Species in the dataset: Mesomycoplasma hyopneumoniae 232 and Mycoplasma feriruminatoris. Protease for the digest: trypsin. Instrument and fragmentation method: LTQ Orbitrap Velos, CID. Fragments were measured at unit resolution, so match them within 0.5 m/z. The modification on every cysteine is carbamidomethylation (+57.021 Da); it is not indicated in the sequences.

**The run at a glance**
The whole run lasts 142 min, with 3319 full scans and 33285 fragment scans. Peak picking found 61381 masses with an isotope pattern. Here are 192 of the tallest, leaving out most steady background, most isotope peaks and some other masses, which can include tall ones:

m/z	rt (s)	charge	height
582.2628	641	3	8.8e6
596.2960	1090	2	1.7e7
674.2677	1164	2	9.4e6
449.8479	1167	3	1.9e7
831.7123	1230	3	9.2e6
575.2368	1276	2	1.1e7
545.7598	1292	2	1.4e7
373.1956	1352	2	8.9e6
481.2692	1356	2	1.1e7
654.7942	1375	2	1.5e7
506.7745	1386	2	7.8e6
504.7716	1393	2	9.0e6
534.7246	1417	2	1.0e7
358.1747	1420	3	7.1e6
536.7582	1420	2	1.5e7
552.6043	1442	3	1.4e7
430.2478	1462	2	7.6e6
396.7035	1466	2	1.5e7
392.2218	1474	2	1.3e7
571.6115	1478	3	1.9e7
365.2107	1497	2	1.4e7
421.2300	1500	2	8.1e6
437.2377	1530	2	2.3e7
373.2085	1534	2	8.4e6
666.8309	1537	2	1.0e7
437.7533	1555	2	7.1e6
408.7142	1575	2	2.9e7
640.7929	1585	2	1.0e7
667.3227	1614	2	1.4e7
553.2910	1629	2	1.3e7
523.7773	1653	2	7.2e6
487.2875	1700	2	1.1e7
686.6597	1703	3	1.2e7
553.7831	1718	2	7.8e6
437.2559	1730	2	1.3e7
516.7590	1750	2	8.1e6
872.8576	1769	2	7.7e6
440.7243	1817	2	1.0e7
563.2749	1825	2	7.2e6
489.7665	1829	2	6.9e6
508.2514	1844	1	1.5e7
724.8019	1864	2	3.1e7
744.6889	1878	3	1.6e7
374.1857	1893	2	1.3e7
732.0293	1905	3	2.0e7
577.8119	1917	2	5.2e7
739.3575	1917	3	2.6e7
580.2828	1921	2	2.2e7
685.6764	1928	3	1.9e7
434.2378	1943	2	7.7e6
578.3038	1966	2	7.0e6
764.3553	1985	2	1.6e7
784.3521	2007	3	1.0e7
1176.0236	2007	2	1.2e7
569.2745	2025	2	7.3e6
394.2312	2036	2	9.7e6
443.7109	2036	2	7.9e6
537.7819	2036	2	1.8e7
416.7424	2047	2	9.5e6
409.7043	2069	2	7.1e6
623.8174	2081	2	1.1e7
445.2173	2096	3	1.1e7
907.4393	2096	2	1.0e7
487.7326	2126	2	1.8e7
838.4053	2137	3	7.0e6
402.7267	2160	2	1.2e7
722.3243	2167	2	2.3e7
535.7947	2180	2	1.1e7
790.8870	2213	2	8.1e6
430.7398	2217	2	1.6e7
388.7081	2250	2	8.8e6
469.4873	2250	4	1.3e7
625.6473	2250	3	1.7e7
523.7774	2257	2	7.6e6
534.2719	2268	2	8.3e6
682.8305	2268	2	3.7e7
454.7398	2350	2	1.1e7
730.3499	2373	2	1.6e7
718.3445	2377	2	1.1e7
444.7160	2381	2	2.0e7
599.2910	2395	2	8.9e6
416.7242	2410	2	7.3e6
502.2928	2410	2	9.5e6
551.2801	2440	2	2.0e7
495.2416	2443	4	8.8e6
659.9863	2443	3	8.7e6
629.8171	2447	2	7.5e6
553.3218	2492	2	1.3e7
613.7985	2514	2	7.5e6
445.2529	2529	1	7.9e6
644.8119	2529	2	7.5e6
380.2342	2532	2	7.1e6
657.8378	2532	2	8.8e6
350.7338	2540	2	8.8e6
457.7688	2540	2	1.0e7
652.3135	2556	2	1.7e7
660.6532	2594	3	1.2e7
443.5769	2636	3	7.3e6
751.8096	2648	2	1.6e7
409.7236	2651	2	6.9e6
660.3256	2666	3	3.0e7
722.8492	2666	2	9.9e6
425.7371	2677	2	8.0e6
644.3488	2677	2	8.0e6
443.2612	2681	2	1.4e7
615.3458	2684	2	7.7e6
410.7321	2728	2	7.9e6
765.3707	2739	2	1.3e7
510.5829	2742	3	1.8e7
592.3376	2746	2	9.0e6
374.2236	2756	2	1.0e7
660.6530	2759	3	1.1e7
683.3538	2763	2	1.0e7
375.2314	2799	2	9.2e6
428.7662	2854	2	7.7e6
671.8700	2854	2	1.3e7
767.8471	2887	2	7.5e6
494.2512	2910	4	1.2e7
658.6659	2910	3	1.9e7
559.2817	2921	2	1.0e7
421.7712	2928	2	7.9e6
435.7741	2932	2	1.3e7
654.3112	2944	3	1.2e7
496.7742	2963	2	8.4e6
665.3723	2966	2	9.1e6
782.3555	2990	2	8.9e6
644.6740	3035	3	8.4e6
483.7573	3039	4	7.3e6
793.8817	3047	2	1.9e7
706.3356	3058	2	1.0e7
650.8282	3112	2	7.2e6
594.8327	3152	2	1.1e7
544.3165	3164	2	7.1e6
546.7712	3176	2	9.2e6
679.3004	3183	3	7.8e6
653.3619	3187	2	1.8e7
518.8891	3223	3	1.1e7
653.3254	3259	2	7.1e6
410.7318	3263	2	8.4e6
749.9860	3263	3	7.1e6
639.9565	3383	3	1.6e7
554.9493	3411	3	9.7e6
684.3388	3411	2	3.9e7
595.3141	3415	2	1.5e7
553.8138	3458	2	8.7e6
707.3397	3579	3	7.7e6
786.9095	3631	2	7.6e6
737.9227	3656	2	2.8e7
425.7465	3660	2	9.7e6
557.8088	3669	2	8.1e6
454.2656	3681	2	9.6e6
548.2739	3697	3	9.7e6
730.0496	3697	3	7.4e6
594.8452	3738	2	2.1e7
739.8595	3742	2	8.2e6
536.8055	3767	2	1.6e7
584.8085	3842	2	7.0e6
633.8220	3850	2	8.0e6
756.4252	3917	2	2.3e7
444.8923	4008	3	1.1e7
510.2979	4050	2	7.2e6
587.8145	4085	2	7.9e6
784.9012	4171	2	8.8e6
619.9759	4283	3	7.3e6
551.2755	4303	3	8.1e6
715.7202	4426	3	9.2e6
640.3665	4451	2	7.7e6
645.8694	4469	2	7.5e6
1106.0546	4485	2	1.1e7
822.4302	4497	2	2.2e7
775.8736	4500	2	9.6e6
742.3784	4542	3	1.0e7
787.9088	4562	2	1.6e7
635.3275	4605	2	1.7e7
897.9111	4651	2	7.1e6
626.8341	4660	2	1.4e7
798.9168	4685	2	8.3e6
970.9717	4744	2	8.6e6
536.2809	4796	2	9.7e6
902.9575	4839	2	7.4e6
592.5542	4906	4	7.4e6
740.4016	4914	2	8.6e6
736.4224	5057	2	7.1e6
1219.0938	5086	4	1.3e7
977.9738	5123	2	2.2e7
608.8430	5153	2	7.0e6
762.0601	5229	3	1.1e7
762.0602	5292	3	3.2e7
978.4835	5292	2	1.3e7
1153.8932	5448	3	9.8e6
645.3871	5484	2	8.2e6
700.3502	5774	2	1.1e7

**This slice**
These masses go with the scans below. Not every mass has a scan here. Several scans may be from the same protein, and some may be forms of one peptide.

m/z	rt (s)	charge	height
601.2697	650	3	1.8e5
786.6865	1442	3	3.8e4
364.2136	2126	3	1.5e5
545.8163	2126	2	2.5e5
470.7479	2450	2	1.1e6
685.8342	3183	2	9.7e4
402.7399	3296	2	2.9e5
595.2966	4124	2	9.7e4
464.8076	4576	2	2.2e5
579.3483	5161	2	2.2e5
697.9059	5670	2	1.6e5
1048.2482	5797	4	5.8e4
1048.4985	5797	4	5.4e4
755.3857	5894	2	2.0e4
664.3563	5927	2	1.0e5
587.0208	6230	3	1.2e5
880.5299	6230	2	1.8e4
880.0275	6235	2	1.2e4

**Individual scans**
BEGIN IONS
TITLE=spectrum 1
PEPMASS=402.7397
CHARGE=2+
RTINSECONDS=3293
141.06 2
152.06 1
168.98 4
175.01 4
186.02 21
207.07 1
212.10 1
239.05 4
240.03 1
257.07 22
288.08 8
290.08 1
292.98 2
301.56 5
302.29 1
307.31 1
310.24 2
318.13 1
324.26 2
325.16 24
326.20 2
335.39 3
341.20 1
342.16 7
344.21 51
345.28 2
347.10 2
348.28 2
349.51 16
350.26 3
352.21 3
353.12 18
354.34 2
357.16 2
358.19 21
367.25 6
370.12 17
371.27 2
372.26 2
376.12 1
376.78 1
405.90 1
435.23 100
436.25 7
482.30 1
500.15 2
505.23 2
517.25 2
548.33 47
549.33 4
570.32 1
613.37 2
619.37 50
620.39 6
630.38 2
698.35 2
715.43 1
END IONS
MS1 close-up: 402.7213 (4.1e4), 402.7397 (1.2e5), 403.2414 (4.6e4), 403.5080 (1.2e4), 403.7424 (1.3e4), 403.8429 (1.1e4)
Potential peptides:
- ANAIFLR (confidence 0.99)
Source protein: CTP synthase (glutamine hydrolyzing) (pyrG, Q601V1, Mesomycoplasma hyopneumoniae)
Annotation: 435.23 is y3+, 619.37 is y5+, 548.33 is y4+, 257.07 is b3+, 186.02 is b2+, 353.12 is b4-NH3+, 370.12 is b4+, 288.08 is y2+, 436.25 is y3+ 13C, 342.16 is a4+, 367.25 is y6++, 620.39 is y5+ 13C, 175.01 is y1+, 239.05 is b3-H2O+, 549.33 is y4+ 13C, 168.98 is b2-NH3+, 352.21 is b4-H2O+, 517.25 is b5+, 371.27 is b4+ 13C, 500.15 is b5-NH3+

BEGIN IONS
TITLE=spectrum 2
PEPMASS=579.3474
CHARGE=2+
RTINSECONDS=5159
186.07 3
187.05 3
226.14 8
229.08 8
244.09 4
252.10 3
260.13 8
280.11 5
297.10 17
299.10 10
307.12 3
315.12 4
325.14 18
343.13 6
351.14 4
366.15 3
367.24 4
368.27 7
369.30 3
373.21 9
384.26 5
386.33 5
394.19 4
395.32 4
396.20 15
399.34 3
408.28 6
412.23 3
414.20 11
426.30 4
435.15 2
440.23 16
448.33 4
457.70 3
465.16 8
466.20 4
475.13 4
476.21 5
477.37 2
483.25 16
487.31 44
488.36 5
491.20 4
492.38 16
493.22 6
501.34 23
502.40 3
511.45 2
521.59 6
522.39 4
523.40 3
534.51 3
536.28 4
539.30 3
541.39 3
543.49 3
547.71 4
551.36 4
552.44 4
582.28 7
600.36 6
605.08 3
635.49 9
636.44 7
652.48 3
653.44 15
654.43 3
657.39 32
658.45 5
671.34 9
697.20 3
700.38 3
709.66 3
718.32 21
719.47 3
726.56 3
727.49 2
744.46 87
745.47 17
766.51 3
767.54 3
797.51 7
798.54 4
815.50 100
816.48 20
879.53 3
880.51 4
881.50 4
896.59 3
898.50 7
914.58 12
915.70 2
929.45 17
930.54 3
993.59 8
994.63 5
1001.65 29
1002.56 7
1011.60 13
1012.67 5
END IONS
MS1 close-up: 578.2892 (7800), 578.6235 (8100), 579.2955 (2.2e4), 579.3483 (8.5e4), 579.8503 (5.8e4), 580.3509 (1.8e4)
Potential peptides:
- GVSVASVANLLK (confidence 0.99)
Source protein: CTP synthase (glutamine hydrolyzing) (pyrG, Q601V1, Mesomycoplasma hyopneumoniae)
Annotation: 815.50 is y8+, 744.46 is y7+, 487.31 is y4+, 657.39 is y6+, 1001.65 is y10+, 501.34 is b6+ or y10++, 816.48 is y8+ 13C, 325.14 is b4-H2O+, 745.47 is y7+ 13C, 492.38 is y10-H2O++, 483.25 is b6-H2O+, 653.44 is b8-H2O+, 396.20 is b5-H2O+, 1011.60 is b11+, 914.58 is y9+, 414.20 is b5+, 671.34 is b8+, 373.21 is y3+, 260.13 is y2+, 993.59 is b11-H2O+, 226.14 is b3-H2O+, 898.50 is b10+, 797.51 is y8-H2O+, 1002.56 is y10+ 13C, 582.28 is b7-H2O+, 600.36 is b7+, 343.13 is b4+, 386.33 is a5+, 1012.67 is b11+ 13C, 488.36 is y4+ 13C, 658.45 is y6+ 13C, 244.09 is b3+, 880.51 is b10-H2O+, 896.59 is y9-H2O+, 654.43 is b8-H2O+ 13C, 915.70 is y9+ 13C

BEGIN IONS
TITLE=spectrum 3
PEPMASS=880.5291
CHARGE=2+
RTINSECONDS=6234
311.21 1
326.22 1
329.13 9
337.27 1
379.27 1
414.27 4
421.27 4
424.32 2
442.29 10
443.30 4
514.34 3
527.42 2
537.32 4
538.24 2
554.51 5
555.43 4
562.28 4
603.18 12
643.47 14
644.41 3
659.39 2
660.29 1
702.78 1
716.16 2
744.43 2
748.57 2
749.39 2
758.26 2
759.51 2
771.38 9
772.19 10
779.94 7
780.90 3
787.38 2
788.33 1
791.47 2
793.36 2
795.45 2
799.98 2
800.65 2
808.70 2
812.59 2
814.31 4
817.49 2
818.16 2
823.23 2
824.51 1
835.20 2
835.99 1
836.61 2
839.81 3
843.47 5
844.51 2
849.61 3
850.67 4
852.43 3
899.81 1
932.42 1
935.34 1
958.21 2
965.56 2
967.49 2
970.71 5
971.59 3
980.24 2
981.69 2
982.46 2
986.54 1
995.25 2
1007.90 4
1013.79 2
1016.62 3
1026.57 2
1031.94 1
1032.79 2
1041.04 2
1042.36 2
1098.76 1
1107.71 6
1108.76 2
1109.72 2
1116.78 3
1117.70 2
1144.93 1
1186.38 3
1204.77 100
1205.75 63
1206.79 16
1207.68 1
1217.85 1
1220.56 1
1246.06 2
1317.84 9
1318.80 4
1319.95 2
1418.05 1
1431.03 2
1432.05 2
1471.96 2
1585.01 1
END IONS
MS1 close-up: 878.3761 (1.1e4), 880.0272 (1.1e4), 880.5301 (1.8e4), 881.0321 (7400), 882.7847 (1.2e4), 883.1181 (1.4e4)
Potential peptides:
- TVQIIPHVIDEIILR isolated at M+1 (confidence 0.99)
Source protein: CTP synthase (glutamine hydrolyzing) (pyrG, Q601V1, Mesomycoplasma hyopneumoniae)
Annotation: 1204.77 is y10+, 1205.75 is y10+ 13C, 643.47 is y5+, 603.18 is y10++, 442.29 is b4+, 771.38 is b7-H2O+ or y13-H2O++, 1317.84 is y11+, 329.13 is b3+, 779.94 is y13++, 1107.71 is y9+, 970.71 is y8+, 554.51 is y9++, 414.27 is a4+, 537.32 is b5-H2O+, 1318.80 is y11+ 13C, 443.30 is b4+ 13C, 555.43 is b5+, 644.41 is y5+ 13C, 971.59 is y8+ 13C, 514.34 is y4+, 1116.78 is b10+, 1431.03 is y12+, 659.39 is y11++, 527.42 is a5+, 424.32 is b4-H2O+, 1108.76 is y9+ 13C, 1117.70 is b10+ 13C, 538.24 is b5-H2O+ 13C, 1432.05 is y12+ 13C

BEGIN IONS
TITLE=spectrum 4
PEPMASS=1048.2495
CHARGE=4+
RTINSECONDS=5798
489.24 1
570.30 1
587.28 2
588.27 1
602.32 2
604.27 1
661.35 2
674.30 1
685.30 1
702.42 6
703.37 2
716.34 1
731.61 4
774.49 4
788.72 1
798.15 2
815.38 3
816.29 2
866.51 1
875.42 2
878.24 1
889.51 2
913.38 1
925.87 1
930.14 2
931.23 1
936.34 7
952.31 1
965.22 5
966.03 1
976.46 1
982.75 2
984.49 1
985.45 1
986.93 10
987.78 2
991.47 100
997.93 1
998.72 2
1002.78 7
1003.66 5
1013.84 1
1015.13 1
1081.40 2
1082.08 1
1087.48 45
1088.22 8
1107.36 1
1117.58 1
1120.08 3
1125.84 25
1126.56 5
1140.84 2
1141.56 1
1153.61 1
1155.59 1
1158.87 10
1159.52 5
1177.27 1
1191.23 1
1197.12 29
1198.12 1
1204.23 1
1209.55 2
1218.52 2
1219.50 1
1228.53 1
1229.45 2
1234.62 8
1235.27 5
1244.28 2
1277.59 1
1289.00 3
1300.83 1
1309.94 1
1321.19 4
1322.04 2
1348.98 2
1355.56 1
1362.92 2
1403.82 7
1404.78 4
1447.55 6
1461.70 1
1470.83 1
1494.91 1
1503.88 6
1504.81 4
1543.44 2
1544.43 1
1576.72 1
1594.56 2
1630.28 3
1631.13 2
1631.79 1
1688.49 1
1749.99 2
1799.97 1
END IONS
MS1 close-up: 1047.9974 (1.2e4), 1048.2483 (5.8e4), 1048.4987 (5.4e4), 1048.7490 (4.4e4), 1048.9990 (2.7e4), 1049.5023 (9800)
Potential peptides:
- LDPYLNVDPGVLSPYEHGEVFVTADGGETDLDLGHYER isolated at M+1 (confidence 0.95)
Source protein: CTP synthase (glutamine hydrolyzing) (pyrG, Q601V1, Mesomycoplasma hyopneumoniae)
Annotation: 991.47 is b28+++, 1087.48 is y30+++, 1125.84 is y31+++, 1158.87 is y32+++, 1234.62 is y34+++, 936.34 is y25+++, 1403.82 is y25++, 1002.78 is y8+, 1447.55 is y26++, 1503.88 is y27++, 1003.66 is y8+ 13C, 1321.19 is y36+++, 774.49 is y6+, 731.61 is y13++, 815.38 is b7+, 1289.00 is y35+++, 1630.28 is y30++, 1218.52 is y10+, 1594.56 is b30++, 661.35 is y5+, 816.29 is b7+ 13C, 1219.50 is y10+ 13C

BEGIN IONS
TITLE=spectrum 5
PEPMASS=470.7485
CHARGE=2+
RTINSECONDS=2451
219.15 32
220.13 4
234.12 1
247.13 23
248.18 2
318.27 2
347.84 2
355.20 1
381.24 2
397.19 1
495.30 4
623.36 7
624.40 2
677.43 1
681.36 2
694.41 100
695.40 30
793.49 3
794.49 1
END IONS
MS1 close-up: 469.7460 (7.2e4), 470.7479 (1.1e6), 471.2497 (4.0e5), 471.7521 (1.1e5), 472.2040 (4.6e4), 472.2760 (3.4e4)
Potential peptides:
- FVAQNFSK (confidence 0.99)
Source protein: CTP synthase (glutamine hydrolyzing) (pyrG, Q601V1, Mesomycoplasma hyopneumoniae)
Annotation: 694.41 is y6+, 219.15 is a2+, 695.40 is y6+ 13C, 247.13 is b2+, 623.36 is y5+, 495.30 is y4+, 793.49 is y7+, 624.40 is y5+ 13C, 318.27 is b3+, 381.24 is y3+

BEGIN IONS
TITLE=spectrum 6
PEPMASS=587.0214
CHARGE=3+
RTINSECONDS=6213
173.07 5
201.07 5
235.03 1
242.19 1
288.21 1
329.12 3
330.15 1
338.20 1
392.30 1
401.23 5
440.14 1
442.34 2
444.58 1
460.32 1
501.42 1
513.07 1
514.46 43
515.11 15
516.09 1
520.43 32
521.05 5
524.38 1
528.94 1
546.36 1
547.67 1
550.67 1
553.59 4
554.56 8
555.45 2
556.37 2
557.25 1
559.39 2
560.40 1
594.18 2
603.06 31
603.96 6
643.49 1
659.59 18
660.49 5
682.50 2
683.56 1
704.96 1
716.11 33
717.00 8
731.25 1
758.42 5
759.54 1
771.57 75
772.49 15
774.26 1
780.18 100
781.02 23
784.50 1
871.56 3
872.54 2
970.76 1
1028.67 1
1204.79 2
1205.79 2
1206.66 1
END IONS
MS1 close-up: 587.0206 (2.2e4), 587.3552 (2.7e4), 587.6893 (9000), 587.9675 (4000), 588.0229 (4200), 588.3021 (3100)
Potential peptides:
- TVQIIPHVIDEIILR (confidence 0.99)
Source protein: CTP synthase (glutamine hydrolyzing) (pyrG, Q601V1, Mesomycoplasma hyopneumoniae)
Annotation: 780.18 is y13++, 514.46 is y4+, 716.11 is y12++, 520.43 is y13+++, 603.06 is y10++, 659.59 is y11++, 554.56 is y9++, 201.07 is b2+, 173.07 is a2+, 401.23 is y3+, 758.42 is y6+, 553.59 is y14+++, 871.56 is y7+, 329.12 is b3+, 872.54 is y7+ 13C, 442.34 is b4+, 759.54 is y6+ 13C

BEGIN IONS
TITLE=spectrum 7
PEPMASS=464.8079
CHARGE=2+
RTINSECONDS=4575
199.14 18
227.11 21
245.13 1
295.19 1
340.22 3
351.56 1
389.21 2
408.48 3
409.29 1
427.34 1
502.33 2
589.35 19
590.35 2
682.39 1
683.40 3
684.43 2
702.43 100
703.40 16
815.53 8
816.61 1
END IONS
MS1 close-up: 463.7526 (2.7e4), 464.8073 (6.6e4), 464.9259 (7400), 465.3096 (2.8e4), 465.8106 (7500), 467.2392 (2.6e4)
Potential peptides:
- ILLSIIEK (confidence 0.99)
Source protein: CTP synthase (glutamine hydrolyzing) (pyrG, Q601V1, Mesomycoplasma hyopneumoniae)
Annotation: 702.43 is y6+, 227.11 is b2+, 589.35 is y5+, 199.14 is a2+, 703.40 is y6+ 13C, 815.53 is y7+, 408.48 is y7++, 340.22 is b3+, 502.33 is y4+, 590.35 is y5+ 13C, 389.21 is y3+, 816.61 is y7+ 13C, 427.34 is b4+

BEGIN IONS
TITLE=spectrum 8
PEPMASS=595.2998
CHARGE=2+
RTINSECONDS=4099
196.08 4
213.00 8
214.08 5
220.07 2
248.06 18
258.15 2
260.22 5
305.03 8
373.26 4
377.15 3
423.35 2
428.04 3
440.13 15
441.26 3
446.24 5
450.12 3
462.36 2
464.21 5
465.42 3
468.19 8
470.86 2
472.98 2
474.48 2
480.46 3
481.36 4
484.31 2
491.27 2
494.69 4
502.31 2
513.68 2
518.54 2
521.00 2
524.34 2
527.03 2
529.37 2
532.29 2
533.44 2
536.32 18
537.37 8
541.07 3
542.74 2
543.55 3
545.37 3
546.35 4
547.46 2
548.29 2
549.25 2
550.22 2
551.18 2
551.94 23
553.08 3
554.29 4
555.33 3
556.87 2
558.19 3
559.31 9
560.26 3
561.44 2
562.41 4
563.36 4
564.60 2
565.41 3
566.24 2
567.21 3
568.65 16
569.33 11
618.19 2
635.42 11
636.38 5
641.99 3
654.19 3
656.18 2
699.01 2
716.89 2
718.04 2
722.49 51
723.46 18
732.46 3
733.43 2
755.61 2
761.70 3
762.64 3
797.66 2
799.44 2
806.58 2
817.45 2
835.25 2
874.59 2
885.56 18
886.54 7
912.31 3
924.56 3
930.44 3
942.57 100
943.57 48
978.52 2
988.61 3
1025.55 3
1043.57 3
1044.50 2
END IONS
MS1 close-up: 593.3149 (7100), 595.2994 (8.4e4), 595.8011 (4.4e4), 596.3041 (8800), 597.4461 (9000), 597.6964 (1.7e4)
Potential peptides:
- SCGYSVYILK (confidence 0.99)
Source protein: CTP synthase (glutamine hydrolyzing) (pyrG, Q601V1, Mesomycoplasma hyopneumoniae)
Annotation: 942.57 is y8+, 722.49 is y6+, 943.57 is y8+ 13C, 551.94 is y9++, 723.46 is y6+ 13C, 536.32 is y4+, 885.56 is y7+, 248.06 is b2+, 440.13 is a4+, 635.42 is y5+, 305.03 is b3+, 537.37 is y4+ 13C, 468.19 is b4+, 886.54 is y7+ 13C, 260.22 is y2+, 373.26 is y3+, 930.44 is b8+, 1043.57 is b9+, 450.12 is b4-H2O+, 654.19 is b6+, 1025.55 is b9-H2O+, 924.56 is y8-H2O+, 817.45 is b7+, 1044.50 is b9+ 13C

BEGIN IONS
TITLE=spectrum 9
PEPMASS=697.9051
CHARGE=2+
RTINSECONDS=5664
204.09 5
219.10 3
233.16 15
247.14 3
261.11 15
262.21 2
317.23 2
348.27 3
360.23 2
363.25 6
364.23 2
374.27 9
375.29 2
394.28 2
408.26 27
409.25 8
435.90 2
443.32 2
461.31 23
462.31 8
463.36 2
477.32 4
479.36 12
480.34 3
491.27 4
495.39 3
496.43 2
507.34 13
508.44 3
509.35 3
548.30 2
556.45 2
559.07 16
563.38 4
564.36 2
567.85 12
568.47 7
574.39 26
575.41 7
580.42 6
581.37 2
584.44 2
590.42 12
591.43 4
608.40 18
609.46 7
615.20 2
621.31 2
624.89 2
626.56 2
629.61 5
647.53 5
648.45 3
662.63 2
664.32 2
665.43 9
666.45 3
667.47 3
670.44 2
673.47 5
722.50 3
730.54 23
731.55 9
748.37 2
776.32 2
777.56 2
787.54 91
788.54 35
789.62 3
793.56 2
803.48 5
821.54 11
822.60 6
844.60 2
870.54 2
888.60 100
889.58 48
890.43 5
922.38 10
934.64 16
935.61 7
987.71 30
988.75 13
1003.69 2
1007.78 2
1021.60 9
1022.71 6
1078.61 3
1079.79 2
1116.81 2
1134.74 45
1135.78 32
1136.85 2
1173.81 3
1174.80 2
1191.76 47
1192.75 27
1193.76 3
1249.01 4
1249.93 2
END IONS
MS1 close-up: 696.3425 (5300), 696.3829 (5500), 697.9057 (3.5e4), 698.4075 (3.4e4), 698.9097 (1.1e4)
Potential peptides:
- FIFVTGGVLSGIGK (confidence 0.99)
Source protein: CTP synthase (glutamine hydrolyzing) (pyrG, Q601V1, Mesomycoplasma hyopneumoniae)
Annotation: 888.60 is y10+, 787.54 is y9+, 889.58 is y10+ 13C, 1191.76 is b12+, 1134.74 is y12+, 788.54 is y9+ 13C, 1135.78 is y12+ 13C, 987.71 is y11+, 408.26 is b3+, 1192.75 is b12+ 13C, 574.39 is y6+, 730.54 is y8+, 461.31 is y5+, 608.40 is b5+, 934.64 is b9+, 559.07 is y12-H2O++, 233.16 is a2+, 261.11 is b2+, 988.75 is y11+ 13C, 507.34 is b4+, 567.85 is y12++, 590.42 is b5-H2O+, 479.36 is a4+, 821.54 is b8+, 665.43 is b6+, 1021.60 is b10+, 731.55 is y8+ 13C, 374.27 is y4+, 409.25 is b3+ 13C, 462.31 is y5+ 13C, 935.61 is b9+ 13C, 575.41 is y6+ 13C, 609.46 is b5+ 13C, 1022.71 is b10+ 13C, 580.42 is a5+, 822.60 is b8+ 13C, 647.53 is b6-H2O+, 803.48 is b8-H2O+, 673.47 is y7+, 204.09 is y2+, 508.44 is b4+ 13C, 666.45 is b6+ 13C, 722.50 is b7+, 1078.61 is b11+, 1173.81 is b12-H2O+, 317.23 is y3+, 375.29 is y4+ 13C, 1174.80 is b12-H2O+ 13C, 1003.69 is b10-H2O+, 1079.79 is b11+ 13C, 394.28 is y9++, 1116.81 is y12-H2O+, 870.54 is y10-H2O+

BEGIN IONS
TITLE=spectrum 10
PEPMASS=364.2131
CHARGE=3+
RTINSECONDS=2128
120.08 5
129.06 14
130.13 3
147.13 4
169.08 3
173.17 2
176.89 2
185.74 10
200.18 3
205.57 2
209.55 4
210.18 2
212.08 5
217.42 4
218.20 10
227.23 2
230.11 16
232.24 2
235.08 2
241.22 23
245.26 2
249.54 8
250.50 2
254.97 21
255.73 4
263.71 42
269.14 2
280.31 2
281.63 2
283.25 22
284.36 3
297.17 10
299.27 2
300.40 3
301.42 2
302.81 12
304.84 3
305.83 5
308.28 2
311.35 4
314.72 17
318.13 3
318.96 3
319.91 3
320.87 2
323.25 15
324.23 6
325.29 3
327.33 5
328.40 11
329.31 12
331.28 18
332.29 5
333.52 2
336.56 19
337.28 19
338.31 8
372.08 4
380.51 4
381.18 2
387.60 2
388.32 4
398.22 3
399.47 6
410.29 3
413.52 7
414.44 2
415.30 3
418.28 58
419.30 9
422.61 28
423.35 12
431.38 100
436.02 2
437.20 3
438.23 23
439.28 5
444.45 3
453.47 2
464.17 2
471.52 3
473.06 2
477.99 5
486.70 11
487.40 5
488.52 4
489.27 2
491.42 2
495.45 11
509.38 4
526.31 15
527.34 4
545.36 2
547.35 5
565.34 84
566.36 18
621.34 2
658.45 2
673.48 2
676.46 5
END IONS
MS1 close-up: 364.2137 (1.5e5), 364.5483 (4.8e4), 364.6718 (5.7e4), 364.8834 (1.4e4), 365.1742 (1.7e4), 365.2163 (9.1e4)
Potential peptides:
- TKPAQFSIAK (confidence 0.99)
Source protein: CTP synthase (glutamine hydrolyzing) (pyrG, Q601V1, Mesomycoplasma hyopneumoniae)
Annotation: 431.38 is y8++, 565.34 is y5+, 418.28 is y4+, 263.71 is b5++, 283.25 is y5++, 337.28 is b6++, 566.36 is y5+ 13C, 331.28 is y3+, 230.11 is b2+, 526.31 is b5+, 129.06 is y1-H2O+, 495.45 is y9++, 328.40 is b6-H2O++, 218.20 is y2+, 419.30 is y4+ 13C, 120.08 is F immonium, 147.13 is y1+, 527.34 is b5+ 13C, 398.22 is b4+

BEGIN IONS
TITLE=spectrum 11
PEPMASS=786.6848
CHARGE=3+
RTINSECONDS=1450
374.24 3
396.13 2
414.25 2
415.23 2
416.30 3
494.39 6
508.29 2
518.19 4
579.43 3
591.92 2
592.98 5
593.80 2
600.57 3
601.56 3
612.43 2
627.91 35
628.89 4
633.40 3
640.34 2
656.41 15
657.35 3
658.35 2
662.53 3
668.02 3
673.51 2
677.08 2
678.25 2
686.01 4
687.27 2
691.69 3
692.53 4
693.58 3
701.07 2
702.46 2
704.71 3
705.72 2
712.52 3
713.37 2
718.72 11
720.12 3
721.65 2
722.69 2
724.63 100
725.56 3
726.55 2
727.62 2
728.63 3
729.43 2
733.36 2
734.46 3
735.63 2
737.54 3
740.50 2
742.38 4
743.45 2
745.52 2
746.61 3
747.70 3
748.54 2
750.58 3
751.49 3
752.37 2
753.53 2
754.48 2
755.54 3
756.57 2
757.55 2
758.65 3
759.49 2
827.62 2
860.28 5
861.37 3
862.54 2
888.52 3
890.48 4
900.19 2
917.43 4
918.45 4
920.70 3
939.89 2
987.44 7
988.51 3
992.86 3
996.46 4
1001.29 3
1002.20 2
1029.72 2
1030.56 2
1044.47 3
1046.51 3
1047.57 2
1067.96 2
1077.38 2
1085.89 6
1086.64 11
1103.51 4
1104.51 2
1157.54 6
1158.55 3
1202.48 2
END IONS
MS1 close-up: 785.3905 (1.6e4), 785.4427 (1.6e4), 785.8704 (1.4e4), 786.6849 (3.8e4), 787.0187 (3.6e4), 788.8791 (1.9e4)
Potential peptides: none found

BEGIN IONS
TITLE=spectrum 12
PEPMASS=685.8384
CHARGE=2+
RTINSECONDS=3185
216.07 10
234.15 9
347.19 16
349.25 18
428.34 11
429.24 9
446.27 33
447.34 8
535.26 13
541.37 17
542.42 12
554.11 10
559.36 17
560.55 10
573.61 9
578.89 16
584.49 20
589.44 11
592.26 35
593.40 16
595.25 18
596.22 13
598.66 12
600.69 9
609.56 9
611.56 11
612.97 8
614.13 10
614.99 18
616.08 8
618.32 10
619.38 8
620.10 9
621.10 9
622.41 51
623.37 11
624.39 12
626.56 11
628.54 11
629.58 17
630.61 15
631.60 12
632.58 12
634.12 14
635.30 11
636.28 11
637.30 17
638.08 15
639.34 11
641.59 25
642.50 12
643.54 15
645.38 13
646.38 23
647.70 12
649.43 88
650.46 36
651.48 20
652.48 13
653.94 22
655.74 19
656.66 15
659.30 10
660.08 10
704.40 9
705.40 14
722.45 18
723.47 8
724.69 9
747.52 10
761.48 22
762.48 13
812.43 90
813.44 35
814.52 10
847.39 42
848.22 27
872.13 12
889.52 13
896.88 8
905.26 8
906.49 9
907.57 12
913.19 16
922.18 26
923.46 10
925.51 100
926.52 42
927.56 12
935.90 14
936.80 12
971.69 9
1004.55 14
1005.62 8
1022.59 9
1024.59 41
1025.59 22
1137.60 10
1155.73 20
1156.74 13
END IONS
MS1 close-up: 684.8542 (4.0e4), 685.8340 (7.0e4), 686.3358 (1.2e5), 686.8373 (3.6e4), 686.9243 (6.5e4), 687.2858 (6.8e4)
Potential peptides: unidentified

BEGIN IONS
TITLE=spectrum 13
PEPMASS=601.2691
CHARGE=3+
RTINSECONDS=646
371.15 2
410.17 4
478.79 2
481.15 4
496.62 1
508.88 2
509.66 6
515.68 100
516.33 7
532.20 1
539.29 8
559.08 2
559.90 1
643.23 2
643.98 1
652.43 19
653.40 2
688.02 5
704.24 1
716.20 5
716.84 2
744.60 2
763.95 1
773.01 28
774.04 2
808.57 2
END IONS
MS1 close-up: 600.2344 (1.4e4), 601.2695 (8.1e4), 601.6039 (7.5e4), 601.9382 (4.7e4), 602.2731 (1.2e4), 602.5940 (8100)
Potential peptides: not identified

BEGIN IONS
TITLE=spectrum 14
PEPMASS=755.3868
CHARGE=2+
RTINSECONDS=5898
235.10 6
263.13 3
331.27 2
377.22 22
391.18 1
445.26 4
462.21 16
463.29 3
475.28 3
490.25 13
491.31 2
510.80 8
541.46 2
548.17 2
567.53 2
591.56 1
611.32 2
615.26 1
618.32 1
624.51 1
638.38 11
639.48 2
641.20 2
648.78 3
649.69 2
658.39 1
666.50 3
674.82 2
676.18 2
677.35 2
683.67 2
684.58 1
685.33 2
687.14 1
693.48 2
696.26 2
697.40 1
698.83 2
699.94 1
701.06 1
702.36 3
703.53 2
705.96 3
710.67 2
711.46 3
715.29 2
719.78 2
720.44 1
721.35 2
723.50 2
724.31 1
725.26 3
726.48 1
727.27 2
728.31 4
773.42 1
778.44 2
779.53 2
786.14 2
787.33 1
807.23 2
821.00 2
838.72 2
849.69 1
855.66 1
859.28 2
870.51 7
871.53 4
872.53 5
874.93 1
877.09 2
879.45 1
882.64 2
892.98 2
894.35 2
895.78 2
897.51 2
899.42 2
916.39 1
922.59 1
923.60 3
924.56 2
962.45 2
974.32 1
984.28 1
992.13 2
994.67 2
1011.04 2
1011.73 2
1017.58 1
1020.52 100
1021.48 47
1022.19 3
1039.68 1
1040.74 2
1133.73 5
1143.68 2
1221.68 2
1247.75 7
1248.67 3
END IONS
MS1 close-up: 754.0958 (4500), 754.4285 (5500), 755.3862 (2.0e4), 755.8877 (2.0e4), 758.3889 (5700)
Potential peptides:
- YVNIPWVYWNR (confidence 0.99)
Source protein: Prolipoprotein diacylglyceryl transferase (lgt, Q601C0, Mesomycoplasma hyopneumoniae)
Annotation: 1020.52 is y7+, 1021.48 is y7+ 13C, 377.22 is b3+, 462.21 is a4+ or y6++, 490.25 is b4+, 638.38 is y4+, 510.80 is y7++, 1247.75 is y9+, 235.10 is a2+, 872.53 is b7+, 1133.73 is y8+, 263.13 is b2+, 923.60 is y6+, 1248.67 is y9+ 13C, 475.28 is y3+, 567.53 is y8++, 639.48 is y4+ 13C, 491.31 is b4+ 13C, 924.56 is y6+ 13C

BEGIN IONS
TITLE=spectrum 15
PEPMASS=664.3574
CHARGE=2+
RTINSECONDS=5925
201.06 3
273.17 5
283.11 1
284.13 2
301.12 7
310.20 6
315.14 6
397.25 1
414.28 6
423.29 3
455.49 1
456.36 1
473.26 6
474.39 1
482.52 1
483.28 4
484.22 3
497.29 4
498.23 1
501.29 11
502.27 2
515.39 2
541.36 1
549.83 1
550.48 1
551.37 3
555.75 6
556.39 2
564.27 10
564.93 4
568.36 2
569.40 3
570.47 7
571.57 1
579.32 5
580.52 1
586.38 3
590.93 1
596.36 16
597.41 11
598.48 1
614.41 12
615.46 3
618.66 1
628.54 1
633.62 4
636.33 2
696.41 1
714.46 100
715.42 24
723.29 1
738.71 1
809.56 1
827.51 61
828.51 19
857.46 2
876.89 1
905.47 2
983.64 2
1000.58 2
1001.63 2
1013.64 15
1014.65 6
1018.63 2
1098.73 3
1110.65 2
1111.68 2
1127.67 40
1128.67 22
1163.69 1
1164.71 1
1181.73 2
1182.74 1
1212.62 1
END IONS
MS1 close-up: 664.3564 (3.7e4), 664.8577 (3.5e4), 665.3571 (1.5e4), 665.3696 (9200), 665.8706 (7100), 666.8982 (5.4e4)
Potential peptides:
- TVNWLGSFIYK (confidence 0.99)
Source protein: Prolipoprotein diacylglyceryl transferase (lgt, Q601C0, Mesomycoplasma hyopneumoniae)
Annotation: 714.46 is y6+, 827.51 is y7+, 1127.67 is y9+, 715.42 is y6+ 13C, 1128.67 is y9+ 13C, 828.51 is y7+ 13C, 596.36 is b5-H2O+, 1013.64 is y8+, 614.41 is b5+, 501.29 is b4+, 564.27 is y9++, 570.47 is y4+, 315.14 is b3+, 414.28 is y7++, 310.20 is y2+, 1014.65 is y8+ 13C, 473.26 is a4+, 483.28 is b4-H2O+, 586.38 is a5+, 423.29 is y3+, 615.46 is b5+ 13C, 201.06 is b2+, 502.27 is b4+ 13C, 1181.73 is b10+, 1110.65 is y9-NH3+, 1018.63 is b9+, 1111.68 is y9-NH3+ 13C, 1182.74 is b10+ 13C, 571.57 is y4+ 13C

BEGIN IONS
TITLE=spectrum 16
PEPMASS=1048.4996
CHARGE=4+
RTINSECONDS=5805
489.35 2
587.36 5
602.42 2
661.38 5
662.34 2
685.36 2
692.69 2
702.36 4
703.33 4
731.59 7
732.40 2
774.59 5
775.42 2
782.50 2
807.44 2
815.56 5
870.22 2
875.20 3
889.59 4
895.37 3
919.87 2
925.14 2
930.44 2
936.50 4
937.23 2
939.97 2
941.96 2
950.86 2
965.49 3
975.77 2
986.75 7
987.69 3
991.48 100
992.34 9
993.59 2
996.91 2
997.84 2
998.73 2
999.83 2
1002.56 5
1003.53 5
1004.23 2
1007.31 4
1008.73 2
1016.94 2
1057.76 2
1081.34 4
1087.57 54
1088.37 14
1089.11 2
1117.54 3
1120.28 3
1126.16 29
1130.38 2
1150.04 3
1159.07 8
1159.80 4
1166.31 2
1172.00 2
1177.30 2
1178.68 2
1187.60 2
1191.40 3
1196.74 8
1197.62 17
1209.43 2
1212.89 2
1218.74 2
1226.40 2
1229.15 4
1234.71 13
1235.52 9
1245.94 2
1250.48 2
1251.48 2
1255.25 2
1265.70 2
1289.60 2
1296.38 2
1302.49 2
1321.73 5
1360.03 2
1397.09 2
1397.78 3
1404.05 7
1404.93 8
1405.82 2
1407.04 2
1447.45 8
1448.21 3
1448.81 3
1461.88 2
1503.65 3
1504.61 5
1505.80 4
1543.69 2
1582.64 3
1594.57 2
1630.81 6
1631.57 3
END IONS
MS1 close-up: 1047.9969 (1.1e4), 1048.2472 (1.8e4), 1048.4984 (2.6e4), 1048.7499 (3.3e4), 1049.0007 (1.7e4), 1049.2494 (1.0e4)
Potential peptides:
- LDPYLNVDPGVLSPYEHGEVFVTADGGETDLDLGHYER isolated at M+2 (confidence 0.98)
Source protein: CTP synthase (glutamine hydrolyzing) (pyrG, Q601V1, Mesomycoplasma hyopneumoniae)
Annotation: 991.48 is b28+++, 1087.57 is y30+++, 1234.71 is y34+++, 1404.93 is y12+, 1196.74 is y33+++, 1447.45 is y26++, 731.59 is y13++, 815.56 is b7+, 1002.56 is y8+, 774.59 is y6+, 661.38 is y5+, 587.36 is y4-NH3+, 889.59 is y7+, 1117.54 is y9+, 1405.82 is y12+ 13C, 602.42 is b5+, 775.42 is y6+ 13C, 662.34 is y5+ 13C

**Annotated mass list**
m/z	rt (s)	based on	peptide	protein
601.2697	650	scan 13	unknown	-
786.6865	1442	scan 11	unknown	-
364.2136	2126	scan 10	TKPAQFSIAK	pyrG
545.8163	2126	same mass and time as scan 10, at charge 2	TKPAQFSIAK	pyrG
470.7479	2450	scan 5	FVAQNFSK	pyrG
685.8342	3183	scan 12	unknown	-
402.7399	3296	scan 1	ANAIFLR	pyrG
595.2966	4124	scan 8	SCGYSVYILK	pyrG
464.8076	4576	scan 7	ILLSIIEK	pyrG
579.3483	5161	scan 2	GVSVASVANLLK	pyrG
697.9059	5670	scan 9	FIFVTGGVLSGIGK	pyrG
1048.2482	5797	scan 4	LDPYLNVDPGVLSPYEHGEVFVTADGGETDLDLGHYER isolated at M+1	pyrG
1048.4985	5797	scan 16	LDPYLNVDPGVLSPYEHGEVFVTADGGETDLDLGHYER isolated at M+2	pyrG
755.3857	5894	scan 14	YVNIPWVYWNR	lgt
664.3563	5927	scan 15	TVNWLGSFIYK	lgt
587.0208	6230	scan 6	TVQIIPHVIDEIILR	pyrG
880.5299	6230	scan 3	TVQIIPHVIDEIILR isolated at M+1	pyrG
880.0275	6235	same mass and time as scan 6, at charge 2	TVQIIPHVIDEIILR	pyrG

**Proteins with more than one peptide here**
- Scans 1, 2, 3, 4, 5, 6, 7, 8, 9, 10 and 16: 9 peptides of CTP synthase (glutamine hydrolyzing) (pyrG, Q601V1, Mesomycoplasma hyopneumoniae). These scans cover residues 4-85, 94-101, 111-125, 189-198 and 206-212 of its 534 residues.
- Scans 14 and 15: 2 peptides of Prolipoprotein diacylglyceryl transferase (lgt, Q601C0, Mesomycoplasma hyopneumoniae). These scans cover residues 169-179 and 301-311 of its 328 residues.